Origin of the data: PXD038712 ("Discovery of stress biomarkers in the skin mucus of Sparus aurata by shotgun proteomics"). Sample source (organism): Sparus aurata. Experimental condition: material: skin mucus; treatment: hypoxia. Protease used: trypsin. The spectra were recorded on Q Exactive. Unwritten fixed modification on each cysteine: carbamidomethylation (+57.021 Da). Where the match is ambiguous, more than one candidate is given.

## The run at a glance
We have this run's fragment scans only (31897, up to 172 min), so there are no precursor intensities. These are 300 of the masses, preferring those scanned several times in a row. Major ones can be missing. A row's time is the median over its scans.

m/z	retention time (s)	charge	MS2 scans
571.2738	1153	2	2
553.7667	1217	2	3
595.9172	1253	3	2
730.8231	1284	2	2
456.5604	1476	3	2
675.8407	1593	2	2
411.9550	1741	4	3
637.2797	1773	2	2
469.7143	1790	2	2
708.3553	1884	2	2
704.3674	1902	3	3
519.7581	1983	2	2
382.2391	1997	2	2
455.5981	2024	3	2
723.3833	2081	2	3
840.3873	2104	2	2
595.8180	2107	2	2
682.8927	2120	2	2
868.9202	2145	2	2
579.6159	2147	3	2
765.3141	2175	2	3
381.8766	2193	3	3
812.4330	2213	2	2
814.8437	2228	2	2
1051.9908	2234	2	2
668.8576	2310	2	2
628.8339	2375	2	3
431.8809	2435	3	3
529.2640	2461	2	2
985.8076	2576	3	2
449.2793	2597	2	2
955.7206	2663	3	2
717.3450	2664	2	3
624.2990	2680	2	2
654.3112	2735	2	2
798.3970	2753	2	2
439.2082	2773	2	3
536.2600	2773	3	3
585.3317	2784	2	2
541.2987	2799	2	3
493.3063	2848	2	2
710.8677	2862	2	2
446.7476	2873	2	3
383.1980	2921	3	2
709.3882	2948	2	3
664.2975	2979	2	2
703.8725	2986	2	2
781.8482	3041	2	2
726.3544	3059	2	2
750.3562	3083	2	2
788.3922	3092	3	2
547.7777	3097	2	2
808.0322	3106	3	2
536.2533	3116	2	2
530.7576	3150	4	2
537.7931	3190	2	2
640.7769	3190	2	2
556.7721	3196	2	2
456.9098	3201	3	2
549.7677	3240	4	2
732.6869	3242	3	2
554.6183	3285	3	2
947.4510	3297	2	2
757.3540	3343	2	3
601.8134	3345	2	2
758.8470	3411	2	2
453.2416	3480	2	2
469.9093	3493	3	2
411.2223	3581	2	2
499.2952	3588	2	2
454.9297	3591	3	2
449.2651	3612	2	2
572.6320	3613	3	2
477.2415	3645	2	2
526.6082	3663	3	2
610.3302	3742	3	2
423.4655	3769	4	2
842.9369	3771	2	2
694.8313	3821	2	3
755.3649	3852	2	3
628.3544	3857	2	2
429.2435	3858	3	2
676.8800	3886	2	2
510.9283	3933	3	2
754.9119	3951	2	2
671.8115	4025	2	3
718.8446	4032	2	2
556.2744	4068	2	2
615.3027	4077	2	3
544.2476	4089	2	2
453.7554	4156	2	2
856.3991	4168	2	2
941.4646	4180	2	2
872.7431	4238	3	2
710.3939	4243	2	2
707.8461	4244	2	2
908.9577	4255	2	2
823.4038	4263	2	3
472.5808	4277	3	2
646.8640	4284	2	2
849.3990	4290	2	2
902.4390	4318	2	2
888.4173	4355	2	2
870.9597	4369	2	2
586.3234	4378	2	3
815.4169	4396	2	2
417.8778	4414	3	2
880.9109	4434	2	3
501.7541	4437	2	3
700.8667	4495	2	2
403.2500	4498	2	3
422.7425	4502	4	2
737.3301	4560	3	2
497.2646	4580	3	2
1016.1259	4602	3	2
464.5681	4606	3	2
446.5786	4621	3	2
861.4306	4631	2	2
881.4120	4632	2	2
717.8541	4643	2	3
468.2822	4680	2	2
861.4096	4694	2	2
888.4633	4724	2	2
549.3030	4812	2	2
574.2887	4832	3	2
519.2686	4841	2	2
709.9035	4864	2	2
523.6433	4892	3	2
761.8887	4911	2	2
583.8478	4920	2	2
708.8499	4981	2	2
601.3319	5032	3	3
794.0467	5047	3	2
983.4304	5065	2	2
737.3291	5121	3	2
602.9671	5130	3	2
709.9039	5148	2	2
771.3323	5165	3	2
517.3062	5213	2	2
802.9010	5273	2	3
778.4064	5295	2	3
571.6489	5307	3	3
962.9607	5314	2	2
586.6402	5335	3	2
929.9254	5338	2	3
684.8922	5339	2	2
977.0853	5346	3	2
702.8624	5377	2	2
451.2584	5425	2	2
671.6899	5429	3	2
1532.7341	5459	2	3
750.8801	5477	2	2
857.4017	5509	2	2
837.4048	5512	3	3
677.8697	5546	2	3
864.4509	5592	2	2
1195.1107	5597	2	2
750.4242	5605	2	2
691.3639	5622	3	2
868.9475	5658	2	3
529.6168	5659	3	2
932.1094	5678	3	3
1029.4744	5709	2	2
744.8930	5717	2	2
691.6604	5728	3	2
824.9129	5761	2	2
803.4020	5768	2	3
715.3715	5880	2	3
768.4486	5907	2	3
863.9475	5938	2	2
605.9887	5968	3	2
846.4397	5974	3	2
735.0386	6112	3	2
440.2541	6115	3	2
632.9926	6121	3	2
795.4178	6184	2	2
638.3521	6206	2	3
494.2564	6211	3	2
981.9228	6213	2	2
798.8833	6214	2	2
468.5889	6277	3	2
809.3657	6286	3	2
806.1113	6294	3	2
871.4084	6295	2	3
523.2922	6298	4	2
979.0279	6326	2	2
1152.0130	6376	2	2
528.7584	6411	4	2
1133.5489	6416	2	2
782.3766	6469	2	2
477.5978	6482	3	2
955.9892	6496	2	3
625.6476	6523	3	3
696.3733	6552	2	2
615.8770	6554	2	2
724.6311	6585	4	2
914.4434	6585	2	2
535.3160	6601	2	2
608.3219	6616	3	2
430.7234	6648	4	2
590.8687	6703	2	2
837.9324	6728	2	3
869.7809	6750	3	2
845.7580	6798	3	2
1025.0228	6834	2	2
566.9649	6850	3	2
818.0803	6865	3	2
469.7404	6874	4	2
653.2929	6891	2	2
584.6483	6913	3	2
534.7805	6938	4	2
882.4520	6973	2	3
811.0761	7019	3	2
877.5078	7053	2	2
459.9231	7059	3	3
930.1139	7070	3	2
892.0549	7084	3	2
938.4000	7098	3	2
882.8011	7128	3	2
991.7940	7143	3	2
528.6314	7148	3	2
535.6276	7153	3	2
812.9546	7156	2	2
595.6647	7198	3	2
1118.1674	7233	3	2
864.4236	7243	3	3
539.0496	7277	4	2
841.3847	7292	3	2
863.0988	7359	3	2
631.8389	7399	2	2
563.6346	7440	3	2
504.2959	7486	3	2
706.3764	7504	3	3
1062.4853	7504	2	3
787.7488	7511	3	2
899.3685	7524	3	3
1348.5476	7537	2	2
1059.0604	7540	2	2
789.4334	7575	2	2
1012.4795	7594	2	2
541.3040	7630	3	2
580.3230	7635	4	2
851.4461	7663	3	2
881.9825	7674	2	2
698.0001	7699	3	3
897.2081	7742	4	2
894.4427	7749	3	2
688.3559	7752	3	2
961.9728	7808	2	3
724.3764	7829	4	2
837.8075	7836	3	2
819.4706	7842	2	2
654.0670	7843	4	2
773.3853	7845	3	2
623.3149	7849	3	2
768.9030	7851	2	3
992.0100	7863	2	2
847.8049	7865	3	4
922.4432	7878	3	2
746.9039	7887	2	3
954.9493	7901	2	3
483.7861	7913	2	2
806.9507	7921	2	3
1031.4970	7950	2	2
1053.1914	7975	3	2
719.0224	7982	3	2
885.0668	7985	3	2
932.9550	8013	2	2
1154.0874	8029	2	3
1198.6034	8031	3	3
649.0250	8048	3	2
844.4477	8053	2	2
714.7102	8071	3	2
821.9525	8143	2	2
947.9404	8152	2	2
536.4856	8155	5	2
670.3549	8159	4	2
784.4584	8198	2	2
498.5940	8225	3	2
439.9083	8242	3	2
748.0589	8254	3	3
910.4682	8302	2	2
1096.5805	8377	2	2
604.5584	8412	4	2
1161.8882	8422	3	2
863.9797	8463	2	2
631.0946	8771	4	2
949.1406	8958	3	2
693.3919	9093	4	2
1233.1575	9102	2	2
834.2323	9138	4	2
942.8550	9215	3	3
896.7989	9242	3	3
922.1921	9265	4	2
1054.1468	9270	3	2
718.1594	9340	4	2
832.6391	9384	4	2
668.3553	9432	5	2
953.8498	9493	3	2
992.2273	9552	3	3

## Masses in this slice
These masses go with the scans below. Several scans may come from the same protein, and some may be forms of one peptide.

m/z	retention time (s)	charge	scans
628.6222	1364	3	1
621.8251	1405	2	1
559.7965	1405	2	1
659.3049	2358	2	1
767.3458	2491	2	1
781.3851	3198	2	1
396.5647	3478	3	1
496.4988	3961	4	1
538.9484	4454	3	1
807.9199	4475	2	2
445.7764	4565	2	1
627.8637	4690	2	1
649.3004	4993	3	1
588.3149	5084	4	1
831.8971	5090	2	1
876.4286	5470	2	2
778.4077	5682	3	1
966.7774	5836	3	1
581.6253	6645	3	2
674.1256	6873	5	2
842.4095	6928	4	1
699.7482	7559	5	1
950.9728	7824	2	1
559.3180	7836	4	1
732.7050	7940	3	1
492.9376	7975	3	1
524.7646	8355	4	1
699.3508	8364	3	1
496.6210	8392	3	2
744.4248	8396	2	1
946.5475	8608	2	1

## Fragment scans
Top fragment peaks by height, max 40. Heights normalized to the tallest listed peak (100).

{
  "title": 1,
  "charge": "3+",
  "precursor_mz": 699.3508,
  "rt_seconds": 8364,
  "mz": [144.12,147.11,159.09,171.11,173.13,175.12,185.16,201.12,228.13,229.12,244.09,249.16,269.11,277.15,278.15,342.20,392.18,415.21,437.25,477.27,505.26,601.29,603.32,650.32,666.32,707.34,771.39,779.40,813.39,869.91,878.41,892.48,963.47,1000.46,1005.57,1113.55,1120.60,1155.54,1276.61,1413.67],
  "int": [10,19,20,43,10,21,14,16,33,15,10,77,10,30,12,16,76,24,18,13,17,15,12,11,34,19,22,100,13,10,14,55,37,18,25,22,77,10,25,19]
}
Top hit: GIGIENVHYLNDGLWHMK - high
Peak annotations: 171.11 -> b2 | 963.47 -> y16++ | 228.13 -> b3 | 1276.61 -> y10 | 415.21 -> y3 | 1113.55 -> y9 | 771.39 -> y6 | 159.09 -> imm W | 1413.67 -> y11 | 147.11 -> y1 | 707.34 -> y11++ | 1000.46 -> y8 | 601.29 -> y4 | 878.41 -> y14++ | 278.15 -> y2 | 869.91 -> y14-NH3++

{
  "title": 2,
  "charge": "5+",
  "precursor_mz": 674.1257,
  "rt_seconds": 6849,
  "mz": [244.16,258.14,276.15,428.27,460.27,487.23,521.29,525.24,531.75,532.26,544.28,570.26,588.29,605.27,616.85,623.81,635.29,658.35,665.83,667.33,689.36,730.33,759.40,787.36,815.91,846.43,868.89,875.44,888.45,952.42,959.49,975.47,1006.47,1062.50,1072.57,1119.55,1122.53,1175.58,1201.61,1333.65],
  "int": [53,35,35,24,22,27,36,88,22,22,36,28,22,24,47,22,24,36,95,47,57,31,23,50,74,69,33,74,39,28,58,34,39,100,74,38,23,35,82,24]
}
Top hit: LSHTEDHNQFLHNYPSLSALSESTHSSSIK - fairly high
Peak annotations: 1062.50 -> y10 | 525.24 -> b13+++ | 815.91 -> y16++ | 846.43 -> y8 | 787.36 -> b13++ | 667.33 -> y13++ | 544.28 -> y16+++ | 658.35 -> y6 | 521.29 -> y5 | 1175.58 -> y11 | 975.47 -> y9 | 868.89 -> b14++ | 730.33 -> b12++ | 952.42 -> b16-NH3++ | 487.23 -> b12+++ | 1333.65 -> y13 | 605.27 -> b10++ | 759.40 -> y7 | 588.29 -> y11++ | 532.26 -> y10++ isotope | 531.75 -> y10++ | 623.81 -> y12++

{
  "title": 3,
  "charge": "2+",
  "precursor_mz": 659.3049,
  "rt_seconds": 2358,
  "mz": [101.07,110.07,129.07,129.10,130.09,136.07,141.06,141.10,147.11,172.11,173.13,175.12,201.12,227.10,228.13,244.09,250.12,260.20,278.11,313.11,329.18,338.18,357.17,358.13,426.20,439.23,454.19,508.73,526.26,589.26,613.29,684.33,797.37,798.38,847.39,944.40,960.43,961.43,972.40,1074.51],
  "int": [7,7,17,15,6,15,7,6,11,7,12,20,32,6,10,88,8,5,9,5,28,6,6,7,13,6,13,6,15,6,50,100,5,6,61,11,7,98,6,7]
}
Top hit: AGDINYASSTYR - high
Peak annotations: 684.33 -> y6 | 961.43 -> y8 | 244.09 -> b3 | 847.39 -> y7 | 613.29 -> y5 | 329.18 -> a4 | 175.12 -> y1 | 129.07 -> b2 | 136.07 -> imm Y | 526.26 -> y4 | 454.19 -> b5-NH3 | 944.40 -> y8-NH3 | 228.13 -> internal IN | 278.11 -> internal NY | 250.12 -> internal NY-CO | 101.07 -> a2 | 1074.51 -> y9 | 338.18 -> y2 | 357.17 -> b4 | 439.23 -> y3

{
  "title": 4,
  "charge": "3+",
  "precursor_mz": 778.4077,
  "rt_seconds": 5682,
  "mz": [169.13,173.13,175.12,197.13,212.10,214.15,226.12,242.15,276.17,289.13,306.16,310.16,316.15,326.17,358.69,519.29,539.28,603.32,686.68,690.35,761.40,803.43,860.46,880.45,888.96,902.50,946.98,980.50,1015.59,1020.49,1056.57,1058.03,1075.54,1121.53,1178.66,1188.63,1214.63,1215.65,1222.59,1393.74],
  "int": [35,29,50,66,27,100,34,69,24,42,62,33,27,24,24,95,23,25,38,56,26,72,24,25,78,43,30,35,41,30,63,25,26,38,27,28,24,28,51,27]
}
Top hit: QITVDPNTANTYLVLSGENRK - fairly high
Peak annotations: 214.15 -> a2 | 888.96 -> y16++ | 803.43 -> y7 | 242.15 -> b2 | 690.35 -> y6 | 902.50 -> y8 | 1015.59 -> y9 | 316.15 -> internal TVD | 1393.74 -> y12 | 1178.66 -> y10 | 603.32 -> y5 | 880.45 -> y16-NH3++ | 326.17 -> b3-NH3 | 539.28 -> b5-H2O

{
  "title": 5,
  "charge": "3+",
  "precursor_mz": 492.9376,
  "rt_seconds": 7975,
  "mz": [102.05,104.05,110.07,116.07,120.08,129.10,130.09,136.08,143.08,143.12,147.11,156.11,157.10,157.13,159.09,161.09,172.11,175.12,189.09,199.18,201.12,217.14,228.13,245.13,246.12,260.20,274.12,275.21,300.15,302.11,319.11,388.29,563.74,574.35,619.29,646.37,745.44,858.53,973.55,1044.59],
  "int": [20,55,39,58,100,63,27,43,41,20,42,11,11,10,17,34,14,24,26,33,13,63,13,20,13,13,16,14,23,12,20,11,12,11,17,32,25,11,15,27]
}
Top hit: STMLADLVEELKK - high
Peak annotations: 129.10 -> y1-H2O | 104.05 -> imm M | 147.11 -> y1 | 161.09 -> a2 | 646.37 -> y5 | 130.09 -> y1-NH3 | 1044.59 -> y9 | 189.09 -> b2 | 745.44 -> y6 | 300.15 -> internal LAD | 102.05 -> imm E | 973.55 -> y8 | 275.21 -> y2 | 302.11 -> b3-H2O | 388.29 -> y3 | 858.53 -> y7

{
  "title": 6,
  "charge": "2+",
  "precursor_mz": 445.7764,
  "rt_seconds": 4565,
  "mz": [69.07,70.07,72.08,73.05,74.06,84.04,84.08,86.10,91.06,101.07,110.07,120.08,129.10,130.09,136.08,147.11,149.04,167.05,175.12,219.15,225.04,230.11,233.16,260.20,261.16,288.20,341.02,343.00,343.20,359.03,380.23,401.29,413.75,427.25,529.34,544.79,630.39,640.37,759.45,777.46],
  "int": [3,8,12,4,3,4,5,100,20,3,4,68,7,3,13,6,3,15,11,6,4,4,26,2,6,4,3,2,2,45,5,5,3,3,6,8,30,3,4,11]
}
Top hit: IFTQLIR - high
Peak annotations: 86.10 -> imm L/I | 120.08 -> imm F | 630.39 -> y5 | 233.16 -> a2 | 175.12 -> y1 | 777.46 -> y6 | 261.16 -> b2 | 529.34 -> y4 | 401.29 -> y3 | 380.23 -> y6-H2O++ | 84.04 -> imm Q-NH3 | 288.20 -> y2 | 230.11 -> internal TQ | 759.45 -> y6-H2O | 74.06 -> imm T | 101.07 -> imm Q | 343.20 -> internal TQL

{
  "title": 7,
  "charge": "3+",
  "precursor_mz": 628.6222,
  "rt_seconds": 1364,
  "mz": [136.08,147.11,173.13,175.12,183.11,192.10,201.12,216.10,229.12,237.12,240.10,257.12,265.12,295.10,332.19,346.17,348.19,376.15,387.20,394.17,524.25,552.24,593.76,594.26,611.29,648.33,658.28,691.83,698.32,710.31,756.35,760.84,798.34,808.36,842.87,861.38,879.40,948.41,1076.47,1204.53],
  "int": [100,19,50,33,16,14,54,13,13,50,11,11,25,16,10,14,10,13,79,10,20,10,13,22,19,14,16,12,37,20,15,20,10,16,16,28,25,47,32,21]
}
Top hit: VTYTSQQQSYSSHPDR - high
Peak annotations: 136.08 -> imm Y | 387.20 -> y3 | 201.12 -> b2 | 173.13 -> a2 | 237.12 -> internal TY-CO | 948.41 -> y8 | 698.32 -> y6 | 175.12 -> y1 | 1076.47 -> y9 | 861.38 -> y7 | 265.12 -> internal TY | 594.26 -> y5-NH3 | 1204.53 -> y10 | 760.84 -> y13++ | 524.25 -> y4 | 710.31 -> y12++ | 611.29 -> y5 | 183.11 -> b2-H2O | 658.28 -> y11-NH3++ | 346.17 -> b3-H2O | 216.10 -> internal SQ | 593.76 -> y10-H2O++ | 257.12 -> internal QQ

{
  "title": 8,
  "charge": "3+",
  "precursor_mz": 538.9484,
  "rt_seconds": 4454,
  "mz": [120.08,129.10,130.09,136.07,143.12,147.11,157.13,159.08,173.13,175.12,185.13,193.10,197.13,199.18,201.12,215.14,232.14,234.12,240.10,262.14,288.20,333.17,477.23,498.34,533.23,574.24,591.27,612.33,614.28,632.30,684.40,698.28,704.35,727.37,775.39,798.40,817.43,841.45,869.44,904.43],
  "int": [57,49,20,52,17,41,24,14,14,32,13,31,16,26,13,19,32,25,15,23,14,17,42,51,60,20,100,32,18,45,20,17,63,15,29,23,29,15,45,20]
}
Top hit: LLQQEVEAINGSADK - high
Peak annotations: 591.27 -> y6 | 704.35 -> y7 | 129.10 -> y1-H2O | 477.23 -> y5 | 147.11 -> y1 | 612.33 -> b5 | 775.39 -> y8 | 199.18 -> a2 | 262.14 -> y2 | 130.09 -> y1-NH3 | 574.24 -> y6-NH3 | 904.43 -> y9 | 333.17 -> y3

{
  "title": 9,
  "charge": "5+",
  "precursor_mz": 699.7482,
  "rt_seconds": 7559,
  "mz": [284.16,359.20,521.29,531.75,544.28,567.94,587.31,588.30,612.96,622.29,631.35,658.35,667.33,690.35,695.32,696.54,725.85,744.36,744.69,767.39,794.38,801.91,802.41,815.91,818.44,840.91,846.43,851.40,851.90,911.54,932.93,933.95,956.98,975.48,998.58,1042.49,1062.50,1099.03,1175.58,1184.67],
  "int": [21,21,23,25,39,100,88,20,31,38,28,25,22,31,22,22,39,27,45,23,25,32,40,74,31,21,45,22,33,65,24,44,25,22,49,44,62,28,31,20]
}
Against scan 2, the neutral mass is about 128.11 Da heavier. Recurring here: that scan's y6, y8, y9, y11, y11++, y13++, y16++ and y16+++. Moved by the same mass, divided by the ion's charge: that scan's b12++ to 794.38 (b13++ here), b13++ to 851.40 (b14++ here), b13+++ to 567.94 (b14+++ here), b14++ to 932.93 (b15++ here).
Top hit: KLSHTEDHNQFLHNYPSLSALSESTHSSSIK - fairly high
Peak annotations: 567.94 -> b14+++ | 815.91 -> y16++ | 1062.50 -> b9 | 846.43 -> y8 | 544.28 -> y16+++ | 725.85 -> b12++ | 622.29 -> b15+++ | 851.90 -> b14++ isotope | 1175.58 -> y11 | 531.75 -> b9++ | 794.38 -> b13++ | 658.35 -> y6 | 932.93 -> b15++ | 521.29 -> y5 | 767.39 -> y15++ | 851.40 -> b14++ | 667.33 -> y13++ | 975.48 -> y9 | 588.30 -> y11++

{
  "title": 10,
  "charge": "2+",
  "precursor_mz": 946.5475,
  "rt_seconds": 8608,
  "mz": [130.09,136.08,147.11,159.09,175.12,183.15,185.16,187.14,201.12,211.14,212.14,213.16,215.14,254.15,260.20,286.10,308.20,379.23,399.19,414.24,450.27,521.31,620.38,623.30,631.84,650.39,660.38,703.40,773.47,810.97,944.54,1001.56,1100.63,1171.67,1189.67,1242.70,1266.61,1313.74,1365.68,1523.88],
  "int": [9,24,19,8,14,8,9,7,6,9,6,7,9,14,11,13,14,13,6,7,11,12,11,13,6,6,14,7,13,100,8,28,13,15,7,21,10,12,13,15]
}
Top hit: GTLPPLAAAVGGLASQEVLK - high
Peak annotations: 810.97 -> y17++ | 1001.56 -> y10 | 1242.70 -> y13 | 147.11 -> y1 | 1523.88 -> y16 | 1171.67 -> y12 | 254.15 -> b3-H2O | 308.20 -> internal LPP | 1100.63 -> y11 | 379.23 -> internal PPLA | 521.31 -> internal PPLAAA | 1313.74 -> y14 | 450.27 -> internal PPLAA | 260.20 -> y2 | 130.09 -> y1-NH3 | 185.16 -> internal VL-CO | 211.14 -> internal LP | 215.14 -> internal TL | 183.15 -> internal LP-CO | 944.54 -> y9 | 703.40 -> y6 | 213.16 -> internal VL | 187.14 -> internal TL-CO | 650.39 -> b7

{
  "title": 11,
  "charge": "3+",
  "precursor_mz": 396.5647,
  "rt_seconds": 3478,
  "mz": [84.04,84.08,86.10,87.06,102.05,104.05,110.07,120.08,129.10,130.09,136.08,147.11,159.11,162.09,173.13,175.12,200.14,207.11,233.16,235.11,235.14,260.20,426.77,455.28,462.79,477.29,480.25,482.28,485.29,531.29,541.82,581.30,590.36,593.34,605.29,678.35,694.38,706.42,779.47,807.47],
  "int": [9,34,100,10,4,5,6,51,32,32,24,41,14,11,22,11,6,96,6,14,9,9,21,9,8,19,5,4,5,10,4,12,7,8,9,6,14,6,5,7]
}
Top hit: SFTPRPELLK - fairly high
Peak annotations: 86.10 -> imm L/I | 207.11 -> a2 | 120.08 -> imm F | 147.11 -> y1 | 84.08 -> imm K-NH3 | 130.09 -> y1-NH3 | 129.10 -> y1-H2O | 426.77 -> y7++ | 477.29 -> y8++ | 235.11 -> b2 | 260.20 -> y2 | 84.04 -> imm E-H2O | 593.34 -> internal PRPEL | 706.42 -> internal PRPELL | 485.29 -> y4-NH3 | 480.25 -> internal PRPE | 541.82 -> y9-H2O++ | 102.05 -> imm E

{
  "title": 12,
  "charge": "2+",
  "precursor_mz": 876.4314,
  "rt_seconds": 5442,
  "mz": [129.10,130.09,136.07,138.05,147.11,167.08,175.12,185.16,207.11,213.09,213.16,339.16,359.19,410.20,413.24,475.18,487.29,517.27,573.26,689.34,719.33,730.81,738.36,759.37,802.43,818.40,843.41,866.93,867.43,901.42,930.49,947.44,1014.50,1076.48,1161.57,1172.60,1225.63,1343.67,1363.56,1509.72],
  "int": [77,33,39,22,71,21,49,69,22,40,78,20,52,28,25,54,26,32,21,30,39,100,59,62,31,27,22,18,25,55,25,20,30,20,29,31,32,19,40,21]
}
Top hit: FSPDFDIQISDKPDK - high
Peak annotations: 129.10 -> y1-H2O | 147.11 -> y1 | 759.37 -> y13++ | 475.18 -> internal PDFD | 359.19 -> y3 | 130.09 -> y1-NH3 | 802.43 -> y7 | 689.34 -> y6 | 487.29 -> y4 | 930.49 -> y8 | 207.11 -> a2

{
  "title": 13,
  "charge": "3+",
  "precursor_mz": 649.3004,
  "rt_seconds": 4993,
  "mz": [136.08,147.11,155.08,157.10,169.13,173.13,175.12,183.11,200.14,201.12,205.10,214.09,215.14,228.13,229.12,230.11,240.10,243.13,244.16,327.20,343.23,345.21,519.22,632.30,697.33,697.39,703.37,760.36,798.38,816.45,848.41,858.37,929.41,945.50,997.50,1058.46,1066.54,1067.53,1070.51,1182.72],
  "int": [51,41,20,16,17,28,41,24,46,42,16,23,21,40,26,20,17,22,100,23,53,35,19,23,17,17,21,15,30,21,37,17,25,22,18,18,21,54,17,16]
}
Top hit: TYRFETMEQQLCDPK - high
Peak annotations: 244.16 -> y2 | 136.08 -> imm Y | 147.11 -> y1 | 798.38 -> b6 | 929.41 -> b7 | 632.30 -> y5 | 519.22 -> y4 | 1058.46 -> b8 | 697.33 -> b5 | 760.36 -> y6

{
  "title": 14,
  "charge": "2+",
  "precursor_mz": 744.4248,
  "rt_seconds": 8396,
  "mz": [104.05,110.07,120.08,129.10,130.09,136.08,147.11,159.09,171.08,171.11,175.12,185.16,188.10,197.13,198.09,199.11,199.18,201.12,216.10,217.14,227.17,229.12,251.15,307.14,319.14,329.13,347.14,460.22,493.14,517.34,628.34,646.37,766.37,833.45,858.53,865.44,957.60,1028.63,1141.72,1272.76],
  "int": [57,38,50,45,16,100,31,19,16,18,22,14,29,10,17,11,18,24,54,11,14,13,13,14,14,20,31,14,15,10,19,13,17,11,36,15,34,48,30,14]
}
Top hit: NTMLAVLVEELKK - fairly high
Peak annotations: 104.05 -> imm M | 216.10 -> b2 | 1028.63 -> y9 | 129.10 -> y1-H2O | 858.53 -> y7 | 957.60 -> y8 | 347.14 -> b3 | 147.11 -> y1 | 1141.72 -> y10 | 188.10 -> a2 | 201.12 -> internal VE-CO | 329.13 -> b3-H2O | 171.11 -> internal AV | 198.09 -> b2-H2O | 130.09 -> y1-NH3 | 1272.76 -> y11 | 460.22 -> b4 | 319.14 -> a3 | 646.37 -> y5 | 229.12 -> internal VE | 517.34 -> y4

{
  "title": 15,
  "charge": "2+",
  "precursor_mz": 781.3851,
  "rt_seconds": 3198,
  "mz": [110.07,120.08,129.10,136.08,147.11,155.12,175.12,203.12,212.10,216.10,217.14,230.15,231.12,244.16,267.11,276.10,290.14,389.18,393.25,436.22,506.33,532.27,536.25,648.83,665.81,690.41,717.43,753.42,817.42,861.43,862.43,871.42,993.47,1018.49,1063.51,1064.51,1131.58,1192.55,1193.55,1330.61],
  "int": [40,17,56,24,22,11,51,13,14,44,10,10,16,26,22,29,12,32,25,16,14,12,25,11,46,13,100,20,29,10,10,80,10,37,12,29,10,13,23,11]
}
Top hit: NTSQIFPPTSGGAER - fairly high
Peak annotations: 871.42 -> y9 | 175.12 -> y1 | 216.10 -> b2 | 1018.49 -> y10 | 120.08 -> imm F | 436.22 -> y9++ | 1131.58 -> y11

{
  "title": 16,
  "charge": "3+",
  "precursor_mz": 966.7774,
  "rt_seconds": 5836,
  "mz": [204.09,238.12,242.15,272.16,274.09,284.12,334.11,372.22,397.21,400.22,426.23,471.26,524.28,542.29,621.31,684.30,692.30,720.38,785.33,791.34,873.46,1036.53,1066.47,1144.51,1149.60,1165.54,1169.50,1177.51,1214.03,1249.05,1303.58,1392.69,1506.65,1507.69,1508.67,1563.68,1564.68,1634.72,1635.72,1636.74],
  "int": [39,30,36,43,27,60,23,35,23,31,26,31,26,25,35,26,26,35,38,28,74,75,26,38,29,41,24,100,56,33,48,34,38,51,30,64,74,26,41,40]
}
Top hit: TGLQAAPADLYYAGPEDVACDVCTGRK - fairly high
Peak annotations: 1564.68 -> y14 isotope | 1563.68 -> y14 | 284.12 -> internal PAD | 272.16 -> b3 | 1635.72 -> y15 isotope | 1165.54 -> y10 | 372.22 -> a4 | 621.31 -> y5 | 720.38 -> y6 | 400.22 -> b4 | 471.26 -> b5 | 524.28 -> b6-H2O | 1634.72 -> y15 | 1066.47 -> y9 | 542.29 -> b6 | 397.21 -> internal PADL

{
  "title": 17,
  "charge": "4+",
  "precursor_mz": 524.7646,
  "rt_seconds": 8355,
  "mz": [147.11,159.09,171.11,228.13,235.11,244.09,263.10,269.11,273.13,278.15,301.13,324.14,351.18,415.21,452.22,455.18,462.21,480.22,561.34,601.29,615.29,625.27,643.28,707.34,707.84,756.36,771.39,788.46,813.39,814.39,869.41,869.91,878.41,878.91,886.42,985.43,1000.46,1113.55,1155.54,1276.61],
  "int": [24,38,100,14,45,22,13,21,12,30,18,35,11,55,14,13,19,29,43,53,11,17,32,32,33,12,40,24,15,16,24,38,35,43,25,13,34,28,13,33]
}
Same neutral mass as scan 1, in a different charge state and at about the same time. The peaks in common include scan 1's y3, y4, y6, y8, y9, y10, y11++ and y14++.
Top hit: GIGIENVHYLNDGLWHMK - high
Peak annotations: 171.11 -> b2 | 415.21 -> y3 | 601.29 -> y4 | 878.91 -> y14++ isotope | 771.39 -> y6 | 869.91 -> y14-NH3++ | 159.09 -> imm W | 878.41 -> y14++ | 324.14 -> internal WH | 1000.46 -> y8 | 1276.61 -> y10 | 707.84 -> y11++ isotope | 707.34 -> y11++ | 278.15 -> y2 | 480.22 -> internal ENVH | 1113.55 -> y9 | 886.42 -> y7 | 147.11 -> y1 | 244.09 -> internal EN | 269.11 -> internal HM | 301.13 -> internal HY | 228.13 -> b3 | 455.18 -> internal WHM | 273.13 -> internal HY-CO | 351.18 -> internal NVH

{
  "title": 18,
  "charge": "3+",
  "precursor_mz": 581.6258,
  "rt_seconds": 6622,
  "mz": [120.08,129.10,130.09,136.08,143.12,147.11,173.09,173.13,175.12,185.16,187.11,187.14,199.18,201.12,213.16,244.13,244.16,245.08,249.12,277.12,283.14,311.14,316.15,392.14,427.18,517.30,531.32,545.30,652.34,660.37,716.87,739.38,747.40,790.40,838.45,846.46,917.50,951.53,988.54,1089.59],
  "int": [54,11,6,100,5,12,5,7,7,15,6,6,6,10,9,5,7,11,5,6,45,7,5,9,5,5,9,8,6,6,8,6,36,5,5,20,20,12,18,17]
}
Top hit: YFEDVTAAVSELRDK - high
Peak annotations: 136.08 -> imm Y | 120.08 -> imm F | 283.14 -> a2 | 747.40 -> y6 | 917.50 -> y8 | 846.46 -> y7 | 988.54 -> y9 | 1089.59 -> y10 | 147.11 -> y1 | 129.10 -> y1-H2O | 245.08 -> internal ED | 201.12 -> internal VT | 531.32 -> y4 | 392.14 -> internal FED | 545.30 -> y10++ | 716.87 -> y13++ | 311.14 -> b2 | 173.13 -> internal VT-CO | 277.12 -> internal FE | 187.11 -> internal VS | 652.34 -> y12++ | 660.37 -> y5 | 130.09 -> y1-NH3 | 316.15 -> internal DVT | 244.13 -> y2-H2O | 249.12 -> internal FE-CO | 790.40 -> y14++ | 173.09 -> internal TA

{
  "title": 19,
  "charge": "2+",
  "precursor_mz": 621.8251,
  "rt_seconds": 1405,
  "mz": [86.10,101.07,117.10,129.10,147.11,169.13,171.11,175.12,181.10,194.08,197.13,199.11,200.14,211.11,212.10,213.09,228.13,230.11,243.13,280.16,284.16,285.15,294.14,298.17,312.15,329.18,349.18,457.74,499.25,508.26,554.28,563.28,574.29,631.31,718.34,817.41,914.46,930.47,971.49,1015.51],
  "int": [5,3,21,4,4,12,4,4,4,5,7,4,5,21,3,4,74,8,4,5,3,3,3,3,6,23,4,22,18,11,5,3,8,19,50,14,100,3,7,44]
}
Top hit: VQTPVSGPQSSR - high
Peak annotations: 914.46 -> y9 | 228.13 -> b2 | 718.34 -> y7 | 1015.51 -> y10 | 329.18 -> b3 | 457.74 -> y9++ | 211.11 -> b2-NH3 | 631.31 -> y6 | 499.25 -> y10-H2O++ | 817.41 -> y8 | 169.13 -> internal PV-CO | 508.26 -> y10++ | 230.11 -> internal QT | 574.29 -> y5 | 197.13 -> internal PV | 312.15 -> b3-NH3 | 280.16 -> internal TPV-H2O | 200.14 -> a2 | 199.11 -> internal TP | 175.12 -> y1 | 349.18 -> y3 | 181.10 -> internal TP-H2O | 171.11 -> internal TP-CO | 298.17 -> internal TPV | 563.28 -> y11-H2O++ | 284.16 -> internal PVS | 101.07 -> imm Q | 212.10 -> internal QT-H2O

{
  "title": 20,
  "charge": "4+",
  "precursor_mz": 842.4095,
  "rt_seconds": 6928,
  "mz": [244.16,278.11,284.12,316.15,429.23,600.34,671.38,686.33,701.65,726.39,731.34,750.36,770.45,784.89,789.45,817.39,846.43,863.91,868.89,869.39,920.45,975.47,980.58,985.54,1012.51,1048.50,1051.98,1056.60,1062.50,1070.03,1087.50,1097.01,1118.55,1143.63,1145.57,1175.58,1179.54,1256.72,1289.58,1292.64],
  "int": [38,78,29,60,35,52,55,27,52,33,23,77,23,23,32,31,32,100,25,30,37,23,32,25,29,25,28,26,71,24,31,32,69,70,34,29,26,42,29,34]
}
Same neutral mass as scan 2, in a different charge state. Recurring here: that scan's b14++, y8, y9, y10 and y11.
Top hit: LSHTEDHNQFLHNYPSLSALSESTHSSSIK - low
Peak annotations: 1062.50 -> y10 | 846.43 -> y8 | 1087.50 -> b19-H2O++ | 869.39 -> b14++ isotope | 1175.58 -> y11 | 1051.98 -> b18-H2O++ | 868.89 -> b14++ | 731.34 -> b19+++ | 975.47 -> y9

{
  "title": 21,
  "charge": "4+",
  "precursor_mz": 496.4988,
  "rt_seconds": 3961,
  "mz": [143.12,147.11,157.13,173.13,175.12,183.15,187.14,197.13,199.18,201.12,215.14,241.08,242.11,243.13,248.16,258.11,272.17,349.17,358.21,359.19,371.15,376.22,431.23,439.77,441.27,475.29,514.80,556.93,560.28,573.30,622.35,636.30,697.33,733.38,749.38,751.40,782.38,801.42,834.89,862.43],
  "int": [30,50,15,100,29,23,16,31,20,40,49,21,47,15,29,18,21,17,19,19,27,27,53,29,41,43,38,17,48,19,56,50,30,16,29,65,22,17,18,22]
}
Top hit: LSLTEDHTQFLHSNPSR with an M+1 precursor - fairly high
Peak annotations: 173.13 -> a2 | 560.28 -> y5 | 201.12 -> b2 | 697.33 -> y6 | 175.12 -> y1 | 834.89 -> y14++ | 349.17 -> y6++ | 556.93 -> y14+++

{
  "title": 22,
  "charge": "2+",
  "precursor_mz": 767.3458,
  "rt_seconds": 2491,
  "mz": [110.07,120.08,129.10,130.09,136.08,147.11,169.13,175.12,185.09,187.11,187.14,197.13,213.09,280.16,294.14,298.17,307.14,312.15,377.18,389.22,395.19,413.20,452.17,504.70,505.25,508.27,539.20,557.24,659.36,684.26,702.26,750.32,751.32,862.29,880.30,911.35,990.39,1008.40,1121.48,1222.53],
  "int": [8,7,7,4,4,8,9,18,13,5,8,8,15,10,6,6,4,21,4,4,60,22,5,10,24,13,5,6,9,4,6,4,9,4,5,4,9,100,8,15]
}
Top hit: DPVTIPCGHSYCK - high
Peak annotations: 1008.40 -> y8 | 395.19 -> b4-H2O | 413.20 -> b4 | 312.15 -> b3 | 213.09 -> b2 | 1222.53 -> y10 | 185.09 -> a2 | 508.27 -> b5-H2O | 280.16 -> internal PVT-H2O | 504.70 -> y8++ | 751.32 -> y6 | 990.39 -> y8-H2O | 169.13 -> internal PV-CO | 197.13 -> internal PV | 1121.48 -> y9 | 147.11 -> y1 | 110.07 -> imm H | 129.10 -> y1-H2O | 298.17 -> internal PVT | 294.14 -> b3-H2O | 702.26 -> internal PCGHSY | 557.24 -> y4 | 539.20 -> internal PCGHS | 452.17 -> internal PCGH | 911.35 -> y7 | 307.14 -> y2 | 136.08 -> imm Y | 130.09 -> y1-NH3

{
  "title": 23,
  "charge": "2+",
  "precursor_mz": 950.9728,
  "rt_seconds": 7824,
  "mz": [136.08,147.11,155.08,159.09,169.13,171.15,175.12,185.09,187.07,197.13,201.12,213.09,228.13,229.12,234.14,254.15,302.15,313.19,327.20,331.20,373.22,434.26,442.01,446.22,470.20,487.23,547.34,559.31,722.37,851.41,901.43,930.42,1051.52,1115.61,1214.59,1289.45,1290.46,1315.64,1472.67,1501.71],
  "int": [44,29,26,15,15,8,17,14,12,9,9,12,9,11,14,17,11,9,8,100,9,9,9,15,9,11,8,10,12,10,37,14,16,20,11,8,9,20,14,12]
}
Top hit: VPGFGQTYSLEYLDPSK - high
Peak annotations: 331.20 -> y3 | 136.08 -> imm Y | 901.43 -> y16++ | 147.11 -> y1 | 155.08 -> internal PG | 1315.64 -> y11 | 254.15 -> b3 | 1051.52 -> y9 | 169.13 -> a2 | 446.22 -> y4 | 185.09 -> internal PS | 234.14 -> y2 | 213.09 -> internal DP | 722.37 -> y6 | 1214.59 -> y10 | 229.12 -> internal LD | 302.15 -> internal PGF | 487.23 -> internal PGFGQ | 851.41 -> y7 | 559.31 -> y5 | 313.19 -> y3-H2O | 197.13 -> b2 | 201.12 -> internal SL
Probable second peptide in the scan: DGEGGEEDTHFDPGYEPDWAVISTVK, 3+, precursor 950.75. Ions: 434.26 -> y4 | 547.34 -> y5 | 1115.61 -> y10 | 1289.45 -> b12

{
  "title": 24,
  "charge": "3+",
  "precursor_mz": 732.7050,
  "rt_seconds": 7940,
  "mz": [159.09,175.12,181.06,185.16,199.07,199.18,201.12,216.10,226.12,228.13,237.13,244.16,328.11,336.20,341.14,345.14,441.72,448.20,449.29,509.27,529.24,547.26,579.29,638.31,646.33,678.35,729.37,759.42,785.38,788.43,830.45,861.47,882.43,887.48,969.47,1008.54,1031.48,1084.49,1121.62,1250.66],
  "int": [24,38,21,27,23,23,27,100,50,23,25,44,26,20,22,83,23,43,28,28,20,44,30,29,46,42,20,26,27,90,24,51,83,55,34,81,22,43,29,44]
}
Top hit: HVVLPVDDDSDLNVVAAFDR - fairly high
Peak annotations: 678.35 -> y6 | 175.12 -> y1 | 579.29 -> y5 | 449.29 -> b4 | 759.42 -> y7-H2O | 237.13 -> b2 | 336.20 -> b3

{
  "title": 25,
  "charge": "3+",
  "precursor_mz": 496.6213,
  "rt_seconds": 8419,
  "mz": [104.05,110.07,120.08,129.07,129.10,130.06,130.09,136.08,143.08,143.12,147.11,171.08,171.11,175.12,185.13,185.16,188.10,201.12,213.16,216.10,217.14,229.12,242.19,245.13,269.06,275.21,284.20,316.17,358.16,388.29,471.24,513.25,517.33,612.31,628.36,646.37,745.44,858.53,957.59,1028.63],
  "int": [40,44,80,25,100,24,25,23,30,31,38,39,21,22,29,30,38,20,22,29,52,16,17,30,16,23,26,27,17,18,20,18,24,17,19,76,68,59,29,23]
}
Same neutral mass as scan 14, in a different charge state and at about the same time. Shared peaks include scan 14's b2, y1, y4, y5, y7, y8 and y9.
Top hit: NTMLAVLVEELKK - high
Peak annotations: 129.10 -> y1-H2O | 646.37 -> y5 | 745.44 -> y6 | 858.53 -> y7 | 217.14 -> internal ML-CO | 104.05 -> imm M | 147.11 -> y1 | 188.10 -> a2 | 143.12 -> internal AV-CO | 245.13 -> internal ML | 185.16 -> internal VL-CO | 216.10 -> b2 | 185.13 -> internal LA | 957.59 -> y8 | 316.17 -> internal MLA | 284.20 -> internal LAV | 130.09 -> y1-NH3 | 517.33 -> y4 | 275.21 -> y2 | 1028.63 -> y9 | 213.16 -> internal VL | 171.11 -> internal AV | 471.24 -> internal LVEE | 201.12 -> internal VE-CO | 628.36 -> y5-H2O | 388.29 -> y3 | 513.25 -> b5-H2O | 612.31 -> b6-H2O | 358.16 -> internal VEE | 242.19 -> internal LK | 229.12 -> internal VE

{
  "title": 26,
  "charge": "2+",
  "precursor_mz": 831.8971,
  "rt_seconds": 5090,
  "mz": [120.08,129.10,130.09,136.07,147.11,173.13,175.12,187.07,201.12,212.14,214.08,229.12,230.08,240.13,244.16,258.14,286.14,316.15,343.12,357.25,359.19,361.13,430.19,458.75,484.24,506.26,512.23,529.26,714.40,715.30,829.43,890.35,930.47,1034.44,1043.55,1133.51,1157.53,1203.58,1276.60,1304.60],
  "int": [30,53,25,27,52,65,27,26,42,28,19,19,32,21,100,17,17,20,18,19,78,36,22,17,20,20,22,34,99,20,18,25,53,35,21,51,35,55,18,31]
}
Top hit: SSGEVCITDPDLIEK - high
Peak annotations: 714.40 -> y6 | 1203.58 -> y10 | 129.10 -> y1-H2O | 930.47 -> y8 | 147.11 -> y1 | 361.13 -> b4 | 130.09 -> y1-NH3 | 1043.55 -> y9 | 715.30 -> b7-H2O | 214.08 -> b3-H2O | 829.43 -> y7 | 343.12 -> b4-H2O | 258.14 -> y2-H2O | 286.14 -> internal GEV

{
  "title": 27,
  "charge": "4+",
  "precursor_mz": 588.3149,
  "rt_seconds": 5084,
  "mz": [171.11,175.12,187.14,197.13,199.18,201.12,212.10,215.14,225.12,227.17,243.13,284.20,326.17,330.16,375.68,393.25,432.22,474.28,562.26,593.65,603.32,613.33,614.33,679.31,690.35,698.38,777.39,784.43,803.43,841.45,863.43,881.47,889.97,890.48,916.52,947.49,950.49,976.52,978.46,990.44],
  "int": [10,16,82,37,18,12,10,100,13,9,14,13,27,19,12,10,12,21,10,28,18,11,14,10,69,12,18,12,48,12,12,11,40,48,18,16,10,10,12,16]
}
Top hit: EITLDPNTAHTQLLLSEGNRK - high
Peak annotations: 215.14 -> a2 | 690.35 -> y6 | 803.43 -> y7 | 890.48 -> y16++ isotope | 889.97 -> y16++ | 593.65 -> y16+++ | 326.17 -> b3-H2O | 474.28 -> y4 | 330.16 -> internal TLD | 603.32 -> y5 | 199.18 -> internal LL-CO | 916.52 -> y8 | 947.49 -> y17++ | 243.13 -> b2 | 225.12 -> b2-H2O | 784.43 -> y14++ | 201.12 -> internal LS | 698.38 -> y12++ | 841.45 -> y15++ | 881.47 -> y16-NH3++ | 212.10 -> internal PN | 227.17 -> internal LL

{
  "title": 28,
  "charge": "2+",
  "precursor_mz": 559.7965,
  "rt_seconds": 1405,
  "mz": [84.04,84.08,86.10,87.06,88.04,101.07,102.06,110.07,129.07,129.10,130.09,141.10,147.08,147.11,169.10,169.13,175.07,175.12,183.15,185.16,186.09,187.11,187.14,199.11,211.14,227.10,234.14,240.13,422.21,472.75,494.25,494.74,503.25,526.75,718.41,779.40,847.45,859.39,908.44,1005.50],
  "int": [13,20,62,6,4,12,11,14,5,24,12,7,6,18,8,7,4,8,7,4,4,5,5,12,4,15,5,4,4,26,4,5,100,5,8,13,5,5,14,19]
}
Top hit: IPEYRPSEK - high
Peak annotations: 503.25 -> b4 | 86.10 -> imm L/I | 129.10 -> y1-H2O | 84.08 -> imm K-NH3 | 1005.50 -> y8 | 147.11 -> y1 | 227.10 -> internal PE | 908.44 -> y7 | 84.04 -> imm E-H2O | 779.40 -> y6 | 130.09 -> y1-NH3 | 199.11 -> internal PE-CO | 102.06 -> imm E | 183.15 -> a2 | 494.74 -> y8-NH3++ | 494.25 -> y8-H2O++ | 211.14 -> b2

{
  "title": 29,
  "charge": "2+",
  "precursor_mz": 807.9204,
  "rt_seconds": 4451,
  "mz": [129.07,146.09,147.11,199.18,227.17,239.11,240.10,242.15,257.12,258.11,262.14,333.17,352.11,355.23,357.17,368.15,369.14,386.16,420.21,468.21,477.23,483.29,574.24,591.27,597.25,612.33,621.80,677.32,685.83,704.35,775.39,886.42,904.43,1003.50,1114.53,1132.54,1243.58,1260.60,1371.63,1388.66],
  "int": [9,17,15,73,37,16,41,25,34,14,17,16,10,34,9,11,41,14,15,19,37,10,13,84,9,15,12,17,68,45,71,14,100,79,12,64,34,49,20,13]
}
Same neutral mass as scan 8, in a different charge state and at about the same time. Recurring here: scan 8's y1, y2, y3, y5, y6, y7, y8 and y9.
Top hit: LLQQEVEAINGSADK - high
Peak annotations: 904.43 -> y9 | 591.27 -> y6 | 1003.50 -> y10 | 199.18 -> a2 | 775.39 -> y8 | 685.83 -> y13-H2O++ | 1132.54 -> y11 | 1260.60 -> y12 | 704.35 -> y7 | 240.10 -> internal QE-H2O | 227.17 -> b2 | 477.23 -> y5 | 257.12 -> internal QQ | 355.23 -> b3 | 1243.58 -> y12-NH3 | 242.15 -> internal LQ | 1371.63 -> y13-NH3 | 262.14 -> y2 | 333.17 -> y3 | 420.21 -> y4 | 147.11 -> y1 | 612.33 -> b5 | 258.11 -> internal QE | 386.16 -> internal QQE | 886.42 -> y9-H2O | 1388.66 -> y13 | 574.24 -> y6-NH3 | 621.80 -> y12-H2O++ | 1114.53 -> y11-H2O | 368.15 -> internal QQE-H2O | 483.29 -> b4 | 357.17 -> internal QEV

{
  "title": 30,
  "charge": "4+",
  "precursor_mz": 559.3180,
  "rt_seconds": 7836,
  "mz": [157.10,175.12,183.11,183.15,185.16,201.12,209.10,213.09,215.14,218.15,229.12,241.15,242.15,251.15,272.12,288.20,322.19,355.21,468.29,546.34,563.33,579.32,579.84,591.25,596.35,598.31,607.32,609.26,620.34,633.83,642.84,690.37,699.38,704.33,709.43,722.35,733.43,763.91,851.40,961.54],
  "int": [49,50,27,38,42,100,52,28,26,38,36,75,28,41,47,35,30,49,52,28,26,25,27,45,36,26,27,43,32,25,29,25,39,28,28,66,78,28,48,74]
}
Top hit: EVHDQLLQLHALQLQLHAK - high
Peak annotations: 201.12 -> a2 | 722.35 -> b6 | 209.10 -> internal HA | 468.29 -> y4 | 355.21 -> y3 | 591.25 -> b5-H2O | 609.26 -> b5 | 251.15 -> internal LH | 699.38 -> b12++ | 218.15 -> y2 | 596.35 -> y5 | 229.12 -> b2 | 322.19 -> internal LHA | 642.84 -> b11++ | 709.43 -> y6 | 704.33 -> b6-H2O | 242.15 -> internal QL | 607.32 -> b10++ | 579.84 -> y10++ | 598.31 -> b10-H2O++ | 633.83 -> b11-H2O++ | 690.37 -> b12-H2O++ | 579.32 -> y5-NH3

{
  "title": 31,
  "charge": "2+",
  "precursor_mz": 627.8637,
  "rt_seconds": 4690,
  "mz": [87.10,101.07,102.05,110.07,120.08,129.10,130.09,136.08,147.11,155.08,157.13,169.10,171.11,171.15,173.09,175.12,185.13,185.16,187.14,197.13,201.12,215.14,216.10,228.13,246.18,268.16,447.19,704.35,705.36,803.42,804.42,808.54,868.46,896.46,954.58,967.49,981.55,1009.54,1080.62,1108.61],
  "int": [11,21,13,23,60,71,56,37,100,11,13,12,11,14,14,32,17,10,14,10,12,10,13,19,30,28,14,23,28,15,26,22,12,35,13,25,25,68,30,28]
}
Top hit: [Gln->pyro-Glu]-QSFTPRPVLVK - fairly high
Peak annotations: 147.11 -> y1 | 129.10 -> y1-H2O | 1009.54 -> b9 | 120.08 -> imm F | 130.09 -> y1-NH3 | 896.46 -> b8 | 246.18 -> y2 | 1080.62 -> a10 | 1108.61 -> b10 | 981.55 -> a9 | 808.54 -> y7 | 101.07 -> imm Q | 447.19 -> b4 | 868.46 -> a8 | 197.13 -> internal PV

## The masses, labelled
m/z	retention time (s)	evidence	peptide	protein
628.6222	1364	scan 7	VTYTSQQQSYSSHPDR	a variant or close relative of Tripartite motif-containing protein 16-like (A0A671U8V9)
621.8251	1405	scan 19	VQTPVSGPQSSR	Tripartite motif-containing protein 16-like (A0A671U8V9)
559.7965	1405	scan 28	IPEYRPSEK	UBA6
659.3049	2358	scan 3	AGDINYASSTYR	Arsenite methyltransferase (A0A671XKW9)
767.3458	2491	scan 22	DPVTIPCGHSYCK	a variant or close relative of Tripartite motif-containing protein 16-like (A0A671U8V9)
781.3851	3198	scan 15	NTSQIFPPTSGGAER	NUBP1
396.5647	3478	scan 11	SFTPRPELLK	Tripartite motif-containing protein 16-like (A0A671U8V9)
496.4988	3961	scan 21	LSLTEDHTQFLHSNPSR with an M+1 precursor	a variant or close relative of Tripartite motif-containing protein 16-like (A0A671U8V9)
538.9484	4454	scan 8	LLQQEVEAINGSADK	Tripartite motif-containing protein 16-like (A0A671U8V9)
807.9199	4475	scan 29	LLQQEVEAINGSADK	Tripartite motif-containing protein 16-like (A0A671U8V9)
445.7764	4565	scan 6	IFTQLIR	Tripartite motif-containing protein 16-like (A0A671U8V9)
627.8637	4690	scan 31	[Gln->pyro-Glu]-QSFTPRPVLVK	a variant or close relative of Tripartite motif-containing protein 16-like (A0A671U8V9)
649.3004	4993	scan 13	TYRFETMEQQLCDPK	UBA6
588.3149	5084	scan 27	EITLDPNTAHTQLLLSEGNRK	a variant or close relative of Tripartite motif-containing protein 16-like (A0A671U8V9)
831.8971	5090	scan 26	SSGEVCITDPDLIEK	UBA6
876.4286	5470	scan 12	FSPDFDIQISDKPDK	Arsenite methyltransferase (A0A671XKW9)
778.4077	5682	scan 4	QITVDPNTANTYLVLSGENRK	a variant or close relative of Tripartite motif-containing protein 16-like (A0A671U8V9)
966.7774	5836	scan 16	TGLQAAPADLYYAGPEDVACDVCTGRK	a variant or close relative of Tripartite motif-containing protein 16-like (A0A671U8V9)
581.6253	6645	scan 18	YFEDVTAAVSELRDK	Tripartite motif-containing protein 16-like (A0A671U8V9)
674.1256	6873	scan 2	LSHTEDHNQFLHNYPSLSALSESTHSSSIK	Tripartite motif-containing protein 16-like (A0A671U8V9)
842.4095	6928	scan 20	LSHTEDHNQFLHNYPSLSALSESTHSSSIK (uncertain)	Tripartite motif-containing protein 16-like (A0A671U8V9), if the peptide is right
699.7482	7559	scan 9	KLSHTEDHNQFLHNYPSLSALSESTHSSSIK	Tripartite motif-containing protein 16-like (A0A671U8V9)
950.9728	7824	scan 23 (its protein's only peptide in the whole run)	VPGFGQTYSLEYLDPSK	PLA2G15 (rests on one peptide)
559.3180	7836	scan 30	EVHDQLLQLHALQLQLHAK	GOPC
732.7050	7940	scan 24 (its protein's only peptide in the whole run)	HVVLPVDDDSDLNVVAAFDR	RBBP5 (rests on one peptide)
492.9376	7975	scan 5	STMLADLVEELKK	a variant or close relative of Tripartite motif-containing protein 16-like (A0A671U8V9)
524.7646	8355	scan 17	GIGIENVHYLNDGLWHMK	MCTS2
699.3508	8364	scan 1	GIGIENVHYLNDGLWHMK	MCTS2
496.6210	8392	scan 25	NTMLAVLVEELKK	Tripartite motif-containing protein 16-like (A0A671U8V9)
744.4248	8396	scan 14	NTMLAVLVEELKK	Tripartite motif-containing protein 16-like (A0A671U8V9)
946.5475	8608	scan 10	GTLPPLAAAVGGLASQEVLK	UBA6

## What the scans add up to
- Scans 2, 4, 5, 6, 7, 8, 9, 11, 14, 16, 18, 19, 21, 22, 25, 27, 29 and 31: 16 peptides of Tripartite motif-containing protein 16-like (LOC115581352, A0A671U8V9) or of its close relatives. Scan 20 may belong here too.
- Scans 3 and 12: 2 peptides of Arsenite methyltransferase (zgc:153372, A0A671XKW9). These scans cover residues 247-258 and 315-329 of its 362 residues.
- Scans 10, 13, 26 and 28: 4 peptides of Ubiquitin-like modifier-activating enzyme 6 (UBA6, A0A671UDF8). These scans cover residues 260-274, 350-369, 454-468 and 758-766 of its 1021 residues.